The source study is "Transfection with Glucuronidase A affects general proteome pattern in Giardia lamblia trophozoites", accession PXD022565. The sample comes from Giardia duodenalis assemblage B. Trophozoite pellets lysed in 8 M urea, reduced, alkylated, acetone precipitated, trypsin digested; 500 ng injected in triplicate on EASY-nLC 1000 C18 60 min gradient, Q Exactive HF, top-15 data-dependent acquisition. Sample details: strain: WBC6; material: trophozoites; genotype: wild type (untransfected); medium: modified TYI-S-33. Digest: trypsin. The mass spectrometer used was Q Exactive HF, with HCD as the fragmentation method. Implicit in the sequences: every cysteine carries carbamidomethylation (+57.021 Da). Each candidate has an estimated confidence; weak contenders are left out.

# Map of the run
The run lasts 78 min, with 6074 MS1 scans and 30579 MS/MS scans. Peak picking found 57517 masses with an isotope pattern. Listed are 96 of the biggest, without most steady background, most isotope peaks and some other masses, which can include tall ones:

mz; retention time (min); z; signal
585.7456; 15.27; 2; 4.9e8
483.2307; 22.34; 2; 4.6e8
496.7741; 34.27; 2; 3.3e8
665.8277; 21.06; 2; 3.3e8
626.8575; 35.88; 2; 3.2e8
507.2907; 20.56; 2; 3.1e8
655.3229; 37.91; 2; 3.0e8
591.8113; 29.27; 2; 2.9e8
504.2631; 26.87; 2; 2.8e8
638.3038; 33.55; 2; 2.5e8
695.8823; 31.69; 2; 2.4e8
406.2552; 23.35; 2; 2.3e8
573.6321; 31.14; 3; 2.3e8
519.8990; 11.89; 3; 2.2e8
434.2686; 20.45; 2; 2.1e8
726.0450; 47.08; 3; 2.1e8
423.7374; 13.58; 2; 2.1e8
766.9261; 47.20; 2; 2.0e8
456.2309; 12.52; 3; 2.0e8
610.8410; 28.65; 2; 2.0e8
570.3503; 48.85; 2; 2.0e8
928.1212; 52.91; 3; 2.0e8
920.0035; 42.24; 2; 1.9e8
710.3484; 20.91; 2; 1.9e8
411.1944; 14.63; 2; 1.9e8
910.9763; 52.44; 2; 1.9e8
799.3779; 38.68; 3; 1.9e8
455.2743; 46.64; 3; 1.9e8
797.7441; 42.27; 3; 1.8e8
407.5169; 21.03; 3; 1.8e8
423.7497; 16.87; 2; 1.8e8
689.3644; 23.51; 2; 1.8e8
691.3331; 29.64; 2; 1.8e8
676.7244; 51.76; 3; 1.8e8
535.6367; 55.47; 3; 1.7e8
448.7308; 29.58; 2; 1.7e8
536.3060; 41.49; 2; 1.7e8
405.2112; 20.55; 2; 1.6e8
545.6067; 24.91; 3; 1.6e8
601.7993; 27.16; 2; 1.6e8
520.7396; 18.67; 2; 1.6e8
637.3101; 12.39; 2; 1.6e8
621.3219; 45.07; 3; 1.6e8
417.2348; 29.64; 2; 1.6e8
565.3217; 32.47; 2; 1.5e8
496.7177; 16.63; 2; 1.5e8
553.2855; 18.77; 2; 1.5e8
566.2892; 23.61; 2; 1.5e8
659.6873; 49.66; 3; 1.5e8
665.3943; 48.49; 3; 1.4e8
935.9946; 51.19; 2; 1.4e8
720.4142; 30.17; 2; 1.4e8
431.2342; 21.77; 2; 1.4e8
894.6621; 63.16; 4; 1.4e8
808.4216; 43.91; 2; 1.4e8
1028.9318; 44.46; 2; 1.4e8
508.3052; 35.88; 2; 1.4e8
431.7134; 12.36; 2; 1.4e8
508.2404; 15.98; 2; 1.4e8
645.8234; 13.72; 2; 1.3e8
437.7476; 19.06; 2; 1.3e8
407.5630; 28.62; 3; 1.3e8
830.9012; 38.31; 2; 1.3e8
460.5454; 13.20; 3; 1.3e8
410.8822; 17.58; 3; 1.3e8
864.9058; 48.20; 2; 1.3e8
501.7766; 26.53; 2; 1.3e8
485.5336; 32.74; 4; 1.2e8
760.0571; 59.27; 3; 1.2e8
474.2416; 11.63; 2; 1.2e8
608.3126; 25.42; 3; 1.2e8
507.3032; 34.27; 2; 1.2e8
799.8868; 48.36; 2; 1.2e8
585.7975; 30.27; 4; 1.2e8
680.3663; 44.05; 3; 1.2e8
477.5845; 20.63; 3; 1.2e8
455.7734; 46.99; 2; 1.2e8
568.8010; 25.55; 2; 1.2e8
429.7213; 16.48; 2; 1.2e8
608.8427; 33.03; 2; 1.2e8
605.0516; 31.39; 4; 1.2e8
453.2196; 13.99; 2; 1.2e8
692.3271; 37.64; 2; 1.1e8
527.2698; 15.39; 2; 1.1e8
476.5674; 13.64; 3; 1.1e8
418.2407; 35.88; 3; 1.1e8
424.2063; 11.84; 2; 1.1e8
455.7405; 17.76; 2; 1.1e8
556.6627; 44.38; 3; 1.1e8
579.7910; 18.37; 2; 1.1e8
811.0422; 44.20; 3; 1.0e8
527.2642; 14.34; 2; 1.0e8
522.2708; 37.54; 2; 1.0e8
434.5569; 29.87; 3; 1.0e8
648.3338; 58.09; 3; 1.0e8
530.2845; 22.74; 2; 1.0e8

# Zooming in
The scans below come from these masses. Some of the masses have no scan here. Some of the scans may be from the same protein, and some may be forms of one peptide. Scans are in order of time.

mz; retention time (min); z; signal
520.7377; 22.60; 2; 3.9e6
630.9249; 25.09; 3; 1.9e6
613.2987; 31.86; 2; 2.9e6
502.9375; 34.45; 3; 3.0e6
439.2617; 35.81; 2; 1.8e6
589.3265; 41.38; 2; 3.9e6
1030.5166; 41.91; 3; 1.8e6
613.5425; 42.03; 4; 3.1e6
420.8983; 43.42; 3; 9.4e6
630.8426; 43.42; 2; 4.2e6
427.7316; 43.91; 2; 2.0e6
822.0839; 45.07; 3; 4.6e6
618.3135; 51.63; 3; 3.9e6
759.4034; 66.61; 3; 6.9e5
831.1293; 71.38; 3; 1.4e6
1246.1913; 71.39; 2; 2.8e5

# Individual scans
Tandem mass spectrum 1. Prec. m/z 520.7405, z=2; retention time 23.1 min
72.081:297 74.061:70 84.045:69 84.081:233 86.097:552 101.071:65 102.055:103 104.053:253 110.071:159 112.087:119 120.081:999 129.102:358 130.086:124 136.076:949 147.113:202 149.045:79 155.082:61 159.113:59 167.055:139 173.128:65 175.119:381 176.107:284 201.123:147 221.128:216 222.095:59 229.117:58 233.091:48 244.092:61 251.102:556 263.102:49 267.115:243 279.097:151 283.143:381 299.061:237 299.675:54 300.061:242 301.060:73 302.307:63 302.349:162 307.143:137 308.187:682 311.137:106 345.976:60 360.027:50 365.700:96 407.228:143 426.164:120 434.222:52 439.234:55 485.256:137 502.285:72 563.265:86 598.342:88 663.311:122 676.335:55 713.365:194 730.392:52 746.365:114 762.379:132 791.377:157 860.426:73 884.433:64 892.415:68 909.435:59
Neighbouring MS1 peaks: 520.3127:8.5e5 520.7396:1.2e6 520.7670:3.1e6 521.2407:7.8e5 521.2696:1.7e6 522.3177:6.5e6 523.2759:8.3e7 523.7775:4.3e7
Proposed peptide: DYVENICK, probability 98%
Fragment assignments: 72.08 = imm. V | 84.05 = imm. E-H2O | 84.08 = imm. K-NH3 | 86.10 = imm. L/I | 102.06 = imm. E | 129.10 = y1-H2O | 130.09 = y1-NH3 | 136.08 = imm. Y | 147.11 = y1 | 251.10 = a2 | 279.10 = b2 | 307.14 = y2 | 663.31 = y5 | 762.38 = y6

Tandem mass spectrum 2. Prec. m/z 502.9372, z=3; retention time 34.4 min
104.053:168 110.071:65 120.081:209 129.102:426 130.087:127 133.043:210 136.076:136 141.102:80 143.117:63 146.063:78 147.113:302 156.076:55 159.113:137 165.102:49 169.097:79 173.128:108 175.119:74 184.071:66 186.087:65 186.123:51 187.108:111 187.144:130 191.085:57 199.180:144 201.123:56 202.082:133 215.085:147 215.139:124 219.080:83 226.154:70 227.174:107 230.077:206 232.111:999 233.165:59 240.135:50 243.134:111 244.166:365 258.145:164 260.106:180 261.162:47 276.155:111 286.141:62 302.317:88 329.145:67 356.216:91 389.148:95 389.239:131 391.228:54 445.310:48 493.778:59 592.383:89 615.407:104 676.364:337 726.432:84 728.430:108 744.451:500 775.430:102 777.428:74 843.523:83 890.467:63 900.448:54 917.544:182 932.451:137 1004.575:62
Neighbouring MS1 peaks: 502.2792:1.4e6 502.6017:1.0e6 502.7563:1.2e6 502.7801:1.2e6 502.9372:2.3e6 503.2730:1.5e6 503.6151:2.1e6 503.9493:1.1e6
Proposed peptide: MSVANSPDIFIGKK, probability 90%
Fragment assignments: 104.05 = imm. M | 120.08 = imm. F | 129.10 = y1-H2O | 130.09 = y1-NH3 | 147.11 = y1 | 191.09 = a2 | 219.08 = b2 | 445.31 = y4 | 592.38 = y5 | 917.54 = y8 | 1004.58 = y9

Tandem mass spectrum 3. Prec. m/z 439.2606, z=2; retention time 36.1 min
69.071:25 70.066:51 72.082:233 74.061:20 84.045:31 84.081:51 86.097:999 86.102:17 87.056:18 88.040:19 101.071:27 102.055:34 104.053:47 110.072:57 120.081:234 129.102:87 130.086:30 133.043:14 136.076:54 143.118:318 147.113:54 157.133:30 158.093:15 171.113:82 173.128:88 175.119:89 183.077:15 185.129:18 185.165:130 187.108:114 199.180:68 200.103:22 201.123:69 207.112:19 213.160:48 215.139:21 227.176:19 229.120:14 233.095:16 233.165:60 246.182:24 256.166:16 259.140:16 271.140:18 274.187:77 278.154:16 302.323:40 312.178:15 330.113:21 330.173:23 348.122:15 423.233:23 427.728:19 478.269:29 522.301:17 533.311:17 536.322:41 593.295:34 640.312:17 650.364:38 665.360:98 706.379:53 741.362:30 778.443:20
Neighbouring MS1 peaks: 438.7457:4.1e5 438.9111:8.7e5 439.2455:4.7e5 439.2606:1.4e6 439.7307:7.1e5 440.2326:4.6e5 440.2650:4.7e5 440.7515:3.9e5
Proposed peptide: VLEIFTR, probability 98%
Protein: ATPase ASNA1 homolog (QR46_1458, A0A132NWP6)
Fragment assignments: 72.08 = imm. V | 74.06 = imm. T | 84.05 = imm. E-H2O | 86.10 = imm. L/I | 102.06 = imm. E | 120.08 = imm. F | 158.09 = y1-NH3 | 175.12 = y1 | 185.17 = a2 | 213.16 = b2 | 259.14 = y2-NH3 | 423.23 = y3 | 536.32 = y4 | 665.36 = y5 | 778.44 = y6

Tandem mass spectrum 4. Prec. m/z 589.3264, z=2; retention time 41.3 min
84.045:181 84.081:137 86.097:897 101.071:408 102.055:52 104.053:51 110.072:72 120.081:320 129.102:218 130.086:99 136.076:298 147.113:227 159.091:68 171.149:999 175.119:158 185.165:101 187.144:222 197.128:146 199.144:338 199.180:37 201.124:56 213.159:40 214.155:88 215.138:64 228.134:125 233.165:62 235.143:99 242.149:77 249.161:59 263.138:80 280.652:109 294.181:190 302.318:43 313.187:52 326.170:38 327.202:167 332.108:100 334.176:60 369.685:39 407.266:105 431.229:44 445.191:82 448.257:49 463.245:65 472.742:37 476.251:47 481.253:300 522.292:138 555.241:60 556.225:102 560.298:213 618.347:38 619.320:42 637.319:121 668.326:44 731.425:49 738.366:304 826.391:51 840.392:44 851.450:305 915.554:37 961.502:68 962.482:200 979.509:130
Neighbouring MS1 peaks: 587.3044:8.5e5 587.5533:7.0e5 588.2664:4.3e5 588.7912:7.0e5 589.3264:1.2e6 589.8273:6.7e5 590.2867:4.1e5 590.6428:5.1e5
Proposed peptide: VVQLTDDLFK, probability 99%
Fragment assignments: 84.05 = imm. Q-NH3 | 84.08 = imm. K-NH3 | 86.10 = imm. L/I | 101.07 = imm. Q | 120.08 = imm. F | 129.10 = y1-H2O | 130.09 = y1-NH3 | 147.11 = y1 | 171.15 = a2 | 187.14 = internal LT-CO | 197.13 = internal LT-H2O | 199.14 = b2 | 214.16 = internal QL-CO | 215.14 = internal LT | 228.13 = internal VQ | 242.15 = internal QL | 294.18 = y2 | 327.20 = b3 | 332.11 = internal TDD | 369.69 = y6²⁺ | 407.27 = y3 | 445.19 = internal LTDD | 481.25 = y8-H2O²⁺ | 522.29 = y4 | 637.32 = y5 | 738.37 = y6 | 851.45 = y7 | 961.50 = y8-H2O | 962.48 = y8-NH3 | 979.51 = y8

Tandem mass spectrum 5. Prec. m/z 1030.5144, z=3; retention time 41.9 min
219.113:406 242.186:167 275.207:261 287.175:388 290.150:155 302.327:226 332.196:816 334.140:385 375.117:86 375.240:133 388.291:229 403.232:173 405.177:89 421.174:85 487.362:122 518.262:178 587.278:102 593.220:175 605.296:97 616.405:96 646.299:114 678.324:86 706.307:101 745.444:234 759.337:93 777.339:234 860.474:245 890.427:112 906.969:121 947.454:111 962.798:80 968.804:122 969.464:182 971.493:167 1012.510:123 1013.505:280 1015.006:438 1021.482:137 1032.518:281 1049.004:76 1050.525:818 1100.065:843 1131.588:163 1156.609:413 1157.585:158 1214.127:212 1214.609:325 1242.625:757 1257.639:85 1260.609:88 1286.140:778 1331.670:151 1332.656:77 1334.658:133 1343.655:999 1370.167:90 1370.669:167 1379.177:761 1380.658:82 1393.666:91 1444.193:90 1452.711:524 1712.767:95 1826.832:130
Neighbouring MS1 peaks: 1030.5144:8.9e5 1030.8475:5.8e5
Proposed peptide: LAFADSGDIVASERPVEAEVGDDEEVLKK picked at isotope +1, probability 99%
Fragment assignments: 219.11 = internal AF | 242.19 = internal LK | 275.21 = y2 | 290.15 = internal AFA | 332.20 = b3 | 334.14 = internal FAD | 375.12 = internal DSGD | 375.24 = a4 | 388.29 = y3 | 403.23 = b4 | 405.18 = internal AFAD | 421.17 = internal FADS | 487.36 = y4 | 518.26 = b5 | 587.28 = b6-H2O | 605.30 = b6 | 616.41 = y5 | 745.44 = y6 | 759.34 = b8-H2O | 777.34 = b8 | 860.47 = y7 | 890.43 = b9 | 906.97 = y16²⁺ | 968.80 = y27³⁺ | 971.49 = y17²⁺ | 1015.01 = y18²⁺ | 1032.52 = y9 | 1049.00 = b21-NH3²⁺ | 1050.53 = y19²⁺ | 1100.07 = y20²⁺ | 1131.59 = y10 | 1156.61 = y21²⁺ | 1214.13 = y22²⁺ | 1242.63 = y23²⁺ | 1286.14 = y24²⁺ | 1331.67 = y12 | 1334.66 = y25-H2O²⁺ | 1343.66 = y25²⁺ | 1370.17 = y26-H2O²⁺ | 1370.67 = y26-NH3²⁺ | 1379.18 = y26²⁺ | 1444.19 = y27-NH3²⁺ | 1452.71 = y27²⁺

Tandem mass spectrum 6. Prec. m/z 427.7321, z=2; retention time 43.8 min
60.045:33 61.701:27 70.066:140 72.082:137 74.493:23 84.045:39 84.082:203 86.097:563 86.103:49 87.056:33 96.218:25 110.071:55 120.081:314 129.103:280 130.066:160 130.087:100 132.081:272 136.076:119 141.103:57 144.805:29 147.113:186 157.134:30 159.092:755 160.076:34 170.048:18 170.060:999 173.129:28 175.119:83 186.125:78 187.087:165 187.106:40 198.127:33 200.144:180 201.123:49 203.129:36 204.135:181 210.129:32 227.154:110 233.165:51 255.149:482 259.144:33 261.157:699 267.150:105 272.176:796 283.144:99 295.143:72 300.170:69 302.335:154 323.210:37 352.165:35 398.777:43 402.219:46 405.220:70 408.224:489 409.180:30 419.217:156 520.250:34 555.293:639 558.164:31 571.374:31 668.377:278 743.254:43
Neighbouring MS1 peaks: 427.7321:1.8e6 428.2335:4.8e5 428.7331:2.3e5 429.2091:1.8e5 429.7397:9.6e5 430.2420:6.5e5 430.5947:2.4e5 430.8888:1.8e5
Proposed peptide: WIFFGGK, probability 99%
Protein: ATPase ASNA1 homolog (QR46_1458, A0A132NWP6)
Fragment assignments: 84.08 = imm. K-NH3 | 86.10 = imm. L/I | 120.08 = imm. F | 129.10 = y1-H2O | 130.09 = y1-NH3 | 147.11 = y1 | 159.09 = imm. W | 186.13 = y2-H2O | 187.11 = y2-NH3 | 204.14 = y2 | 261.16 = y3 | 267.15 = internal FF-CO | 272.18 = a2 | 295.14 = internal FF | 300.17 = b2 | 352.17 = internal FFG | 408.22 = y4 | 419.22 = prec-NH3²⁺ | 555.29 = y5 | 668.38 = y6

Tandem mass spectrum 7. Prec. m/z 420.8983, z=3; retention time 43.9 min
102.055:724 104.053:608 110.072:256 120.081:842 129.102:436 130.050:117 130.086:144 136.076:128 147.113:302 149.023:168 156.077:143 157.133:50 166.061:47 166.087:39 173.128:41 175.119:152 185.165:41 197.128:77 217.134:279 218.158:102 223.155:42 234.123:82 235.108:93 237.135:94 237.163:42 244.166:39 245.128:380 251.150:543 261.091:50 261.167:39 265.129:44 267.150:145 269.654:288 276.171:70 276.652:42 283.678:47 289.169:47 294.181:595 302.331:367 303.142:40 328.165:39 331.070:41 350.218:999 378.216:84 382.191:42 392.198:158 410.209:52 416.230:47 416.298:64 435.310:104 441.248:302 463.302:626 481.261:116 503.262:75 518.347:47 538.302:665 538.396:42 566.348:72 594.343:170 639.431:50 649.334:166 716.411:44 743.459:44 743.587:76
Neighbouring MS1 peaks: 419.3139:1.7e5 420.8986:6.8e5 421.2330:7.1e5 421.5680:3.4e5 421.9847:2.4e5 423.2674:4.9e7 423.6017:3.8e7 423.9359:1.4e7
Proposed peptide: LHVIMEPFFK, probability 99%
Fragment assignments: 102.06 = imm. E | 104.05 = imm. M | 110.07 = imm. H | 120.08 = imm. F | 129.10 = y1-H2O | 130.09 = y1-NH3 | 147.11 = y1 | 217.13 = internal PF-CO | 223.16 = a2 | 237.14 = internal HV | 245.13 = internal PF | 251.15 = b2 | 261.09 = internal ME | 269.65 = y4²⁺ | 276.17 = y2-H2O | 294.18 = y2 | 350.22 = b3 | 392.20 = internal PFF | 435.31 = a4 | 441.25 = y3 | 463.30 = b4 | 481.26 = internal HVIM | 538.30 = y4 | 566.35 = a5 | 594.34 = b5 | 649.33 = y5-H2O

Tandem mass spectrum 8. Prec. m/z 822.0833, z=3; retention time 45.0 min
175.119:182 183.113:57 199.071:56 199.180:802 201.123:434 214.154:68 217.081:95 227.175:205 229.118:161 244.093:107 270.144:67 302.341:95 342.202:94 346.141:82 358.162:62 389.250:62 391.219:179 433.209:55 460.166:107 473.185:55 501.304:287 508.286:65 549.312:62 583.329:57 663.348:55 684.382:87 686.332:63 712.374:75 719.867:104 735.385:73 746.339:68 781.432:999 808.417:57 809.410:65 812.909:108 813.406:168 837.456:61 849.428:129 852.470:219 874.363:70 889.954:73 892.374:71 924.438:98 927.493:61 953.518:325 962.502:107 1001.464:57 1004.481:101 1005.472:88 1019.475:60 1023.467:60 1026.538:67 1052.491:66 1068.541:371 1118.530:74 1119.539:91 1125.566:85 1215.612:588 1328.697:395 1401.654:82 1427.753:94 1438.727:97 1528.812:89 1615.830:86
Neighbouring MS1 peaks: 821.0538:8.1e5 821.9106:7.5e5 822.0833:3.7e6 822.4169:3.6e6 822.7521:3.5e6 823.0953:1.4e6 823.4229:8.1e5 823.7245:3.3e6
Proposed peptide: LIDTNEYSTVIFDTAPTGHTLR, probability 99%
Protein: ATPase ASNA1 homolog (QR46_1458, A0A132NWP6)
Fragment assignments: 175.12 = y1 | 183.11 = internal TV-H2O | 199.07 = internal DT-H2O | 199.18 = a2 | 201.12 = internal TV | 217.08 = internal DT | 227.18 = b2 | 229.12 = internal ID | 244.09 = internal NE | 270.14 = internal TAP | 342.20 = b3 | 389.25 = y3 | 391.22 = y7²⁺ | 460.17 = internal DTNE | 583.33 = y5 | 684.38 = y6 | 686.33 = b6 | 781.43 = y7 | 808.42 = y15²⁺ | 852.47 = y8 | 889.95 = y16²⁺ | 953.52 = y9 | 1019.48 = b9-H2O | 1068.54 = y10 | 1118.53 = b10-H2O | 1119.54 = y20²⁺ | 1215.61 = y11 | 1328.70 = y12 | 1427.75 = y13 | 1528.81 = y14 | 1615.83 = y15

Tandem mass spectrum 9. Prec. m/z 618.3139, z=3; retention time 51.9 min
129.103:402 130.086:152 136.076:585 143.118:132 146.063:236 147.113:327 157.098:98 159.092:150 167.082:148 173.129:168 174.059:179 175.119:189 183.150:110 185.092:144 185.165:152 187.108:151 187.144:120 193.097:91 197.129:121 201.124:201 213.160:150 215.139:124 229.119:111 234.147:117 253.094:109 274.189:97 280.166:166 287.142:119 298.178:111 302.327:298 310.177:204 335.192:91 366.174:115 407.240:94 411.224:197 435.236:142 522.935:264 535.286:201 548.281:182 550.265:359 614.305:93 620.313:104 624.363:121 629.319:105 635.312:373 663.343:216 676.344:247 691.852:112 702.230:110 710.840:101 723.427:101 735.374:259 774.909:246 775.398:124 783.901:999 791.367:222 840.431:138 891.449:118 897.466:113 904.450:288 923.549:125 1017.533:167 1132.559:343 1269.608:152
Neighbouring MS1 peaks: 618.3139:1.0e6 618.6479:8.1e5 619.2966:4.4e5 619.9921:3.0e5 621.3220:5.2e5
Proposed peptide: [Acetyl]-MLPSLHDILDQHTYK, probability 99%
Protein: ATPase ASNA1 homolog (QR46_1458, A0A132NWP6)
Fragment assignments: 129.10 = y1-H2O | 130.09 = y1-NH3 | 136.08 = imm. Y | 146.06 = a1 | 147.11 = y1 | 157.10 = internal PS-CO | 167.08 = internal PS-H2O | 173.13 = internal SL-CO | 174.06 = b1 | 185.09 = internal PS | 201.12 = internal SL | 229.12 = internal DI | 253.09 = internal HD | 280.17 = internal LPS-H2O | 287.14 = b2 | 298.18 = internal LPS | 310.18 = y2 | 366.17 = internal LHD | 411.22 = y3 | 435.24 = internal PSLH | 522.94 = y13³⁺ | 548.28 = y4 | 550.27 = internal PSLHD | 635.31 = y10²⁺ | 663.34 = internal PSLHDI | 676.34 = y5 | 691.85 = y11²⁺ | 735.37 = y12²⁺ | 783.90 = y13²⁺ | 791.37 = y6 | 840.43 = y14²⁺ | 904.45 = y7 | 1017.53 = y8 | 1132.56 = y9 | 1269.61 = y10

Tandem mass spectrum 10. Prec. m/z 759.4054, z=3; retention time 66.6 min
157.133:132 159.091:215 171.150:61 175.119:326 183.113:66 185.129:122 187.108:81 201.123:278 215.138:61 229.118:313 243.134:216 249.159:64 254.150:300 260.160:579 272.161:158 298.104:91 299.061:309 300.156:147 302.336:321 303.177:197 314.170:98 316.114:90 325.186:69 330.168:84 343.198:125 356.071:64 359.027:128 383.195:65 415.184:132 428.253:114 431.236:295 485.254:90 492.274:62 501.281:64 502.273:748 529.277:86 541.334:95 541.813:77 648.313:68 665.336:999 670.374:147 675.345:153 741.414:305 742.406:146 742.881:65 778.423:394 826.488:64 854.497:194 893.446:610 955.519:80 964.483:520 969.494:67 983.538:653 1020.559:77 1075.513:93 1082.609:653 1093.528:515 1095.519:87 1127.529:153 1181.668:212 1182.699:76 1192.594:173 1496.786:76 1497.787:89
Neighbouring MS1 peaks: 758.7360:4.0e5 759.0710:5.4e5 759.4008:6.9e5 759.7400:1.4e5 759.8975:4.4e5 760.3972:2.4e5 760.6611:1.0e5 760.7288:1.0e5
Proposed peptide: KDALLEALEVVEADIYAQQR picked at isotope +2, probability 99%
Fragment assignments: 157.13 = internal AL-CO | 175.12 = y1 | 185.13 = internal AL | 201.12 = internal EV-CO | 215.14 = internal LE-CO | 229.12 = internal EV | 243.13 = internal LE | 298.10 = internal EAD-H2O | 300.16 = internal DAL | 303.18 = y2 | 314.17 = internal LEA | 316.11 = internal EAD | 415.18 = internal VEAD | 428.25 = b4 | 431.24 = y3 | 492.27 = b9²⁺ | 502.27 = y4 | 541.33 = b5 | 541.81 = b10²⁺ | 648.31 = y5-NH3 | 665.34 = y5 | 670.37 = b6 | 741.41 = b7 | 778.42 = y6 | 854.50 = b8 | 893.45 = y7 | 964.48 = y8 | 983.54 = b9 | 1075.51 = y9-H2O | 1082.61 = b10 | 1093.53 = y9 | 1181.67 = b11 | 1192.59 = y10 | 1496.79 = b14 | 1497.79 = b14 13C

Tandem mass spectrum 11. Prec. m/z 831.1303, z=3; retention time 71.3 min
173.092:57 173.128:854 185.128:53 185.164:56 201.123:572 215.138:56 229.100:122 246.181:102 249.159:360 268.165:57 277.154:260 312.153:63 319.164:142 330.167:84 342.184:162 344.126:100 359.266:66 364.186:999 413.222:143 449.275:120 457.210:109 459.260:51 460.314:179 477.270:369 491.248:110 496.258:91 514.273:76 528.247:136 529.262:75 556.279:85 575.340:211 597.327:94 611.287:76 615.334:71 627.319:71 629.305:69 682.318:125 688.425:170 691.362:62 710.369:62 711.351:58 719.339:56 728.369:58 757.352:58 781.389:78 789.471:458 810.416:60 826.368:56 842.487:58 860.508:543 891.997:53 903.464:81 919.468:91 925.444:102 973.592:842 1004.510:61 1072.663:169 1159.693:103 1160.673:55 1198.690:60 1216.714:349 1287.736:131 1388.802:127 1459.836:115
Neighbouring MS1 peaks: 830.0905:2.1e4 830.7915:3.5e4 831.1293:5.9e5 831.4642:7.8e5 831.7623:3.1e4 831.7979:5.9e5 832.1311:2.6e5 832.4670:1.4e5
Proposed peptide: SIYIVDPMLATAGSVIATIDTLVK, probability 99%
Fragment assignments: 173.09 = internal AT | 173.13 = a2 | 185.13 = internal LA | 201.12 = b2 | 215.14 = internal TI | 229.10 = internal PM | 246.18 = y2 | 249.16 = internal IY-CO | 277.15 = internal IY | 312.15 = internal VDP | 330.17 = internal TID | 342.18 = internal PML | 344.13 = internal DPM | 359.27 = y3 | 364.19 = b3 | 413.22 = internal PMLA | 449.28 = a4 | 457.21 = internal DPML | 459.26 = b4-H2O | 460.31 = y4 | 477.27 = b4 | 491.25 = internal YIVD | 575.34 = y5 | 688.43 = y6 | 691.36 = b6 | 789.47 = y7 | 860.51 = y8 | 892.00 = y18-H2O²⁺ | 919.47 = b8 | 973.59 = y9 | 1072.66 = y10 | 1159.69 = y11 | 1216.71 = y12 | 1388.80 = y14 | 1459.84 = y15

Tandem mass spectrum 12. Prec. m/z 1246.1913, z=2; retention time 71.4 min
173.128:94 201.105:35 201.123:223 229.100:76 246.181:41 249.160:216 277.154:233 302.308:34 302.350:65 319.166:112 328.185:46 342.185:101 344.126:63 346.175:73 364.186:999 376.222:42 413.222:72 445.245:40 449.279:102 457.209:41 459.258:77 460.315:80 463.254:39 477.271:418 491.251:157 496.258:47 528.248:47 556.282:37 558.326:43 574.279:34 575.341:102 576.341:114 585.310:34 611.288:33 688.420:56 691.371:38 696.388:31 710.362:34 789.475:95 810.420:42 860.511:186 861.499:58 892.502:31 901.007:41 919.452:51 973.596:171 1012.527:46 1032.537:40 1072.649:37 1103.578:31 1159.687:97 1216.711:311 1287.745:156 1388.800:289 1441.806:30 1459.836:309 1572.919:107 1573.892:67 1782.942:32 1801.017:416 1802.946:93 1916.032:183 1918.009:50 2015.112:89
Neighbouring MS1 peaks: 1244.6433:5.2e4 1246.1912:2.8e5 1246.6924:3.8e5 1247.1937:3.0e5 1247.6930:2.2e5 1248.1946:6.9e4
Same neutral mass as scan 11, at another charge and at about the same time. Shared peaks include that scan's y7, y8, y9, y10, y11, y12, y14 and y15.
Proposed peptide: SIYIVDPMLATAGSVIATIDTLVK, probability 99%
Fragment assignments: 173.13 = a2 | 201.11 = internal PM-CO | 201.12 = b2 | 229.10 = internal PM | 246.18 = y2 | 249.16 = internal IY-CO | 277.15 = internal IY | 328.19 = internal IVD | 342.19 = internal PML | 344.13 = internal DPM | 346.18 = b3-H2O | 364.19 = b3 | 376.22 = internal YIV | 413.22 = internal PMLA | 449.28 = a4 | 457.21 = internal DPML | 459.26 = b4-H2O | 460.32 = y4 | 477.27 = b4 | 491.25 = internal YIVD | 558.33 = b5-H2O | 575.34 = y5 | 576.34 = b5 | 585.31 = internal PMLATA | 688.42 = y6 | 691.37 = b6 | 789.48 = y7 | 860.51 = y8 | 892.50 = y18-NH3²⁺ | 901.01 = y18²⁺ | 919.45 = b8 | 973.60 = y9 | 1032.54 = b9 | 1072.65 = y10 | 1103.58 = b10 | 1159.69 = y11 | 1216.71 = y12 | 1287.75 = y13 | 1388.80 = y14 | 1441.81 = y15-H2O | 1459.84 = y15 | 1572.92 = y16 | 1801.02 = y18 | 1916.03 = y19 | 2015.11 = y20

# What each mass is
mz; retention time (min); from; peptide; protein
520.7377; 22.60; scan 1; DYVENICK; -
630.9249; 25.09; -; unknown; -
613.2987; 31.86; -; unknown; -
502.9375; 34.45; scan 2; MSVANSPDIFIGKK; -
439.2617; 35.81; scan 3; VLEIFTR; ATPase ASNA1 homolog (A0A132NWP6)
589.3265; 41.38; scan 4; VVQLTDDLFK; -
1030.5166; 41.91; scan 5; LAFADSGDIVASERPVEAEVGDDEEVLKK picked at isotope +1; -
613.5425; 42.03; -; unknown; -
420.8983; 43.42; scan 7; LHVIMEPFFK; -
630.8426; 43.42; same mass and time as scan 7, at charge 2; LHVIMEPFFK; -
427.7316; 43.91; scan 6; WIFFGGK; ATPase ASNA1 homolog (A0A132NWP6)
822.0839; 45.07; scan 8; LIDTNEYSTVIFDTAPTGHTLR; ATPase ASNA1 homolog (A0A132NWP6)
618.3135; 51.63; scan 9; [Acetyl]-MLPSLHDILDQHTYK; ATPase ASNA1 homolog (A0A132NWP6)
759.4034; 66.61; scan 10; KDALLEALEVVEADIYAQQR picked at isotope +2; -
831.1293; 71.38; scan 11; SIYIVDPMLATAGSVIATIDTLVK; -
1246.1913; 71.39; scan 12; SIYIVDPMLATAGSVIATIDTLVK; -

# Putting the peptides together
- Scans 3, 6, 8 and 9: 4 peptides of ATPase ASNA1 homolog (QR46_1458, A0A132NWP6). These scans cover residues 8-29, 159-180 and 191-197 of its 359 residues.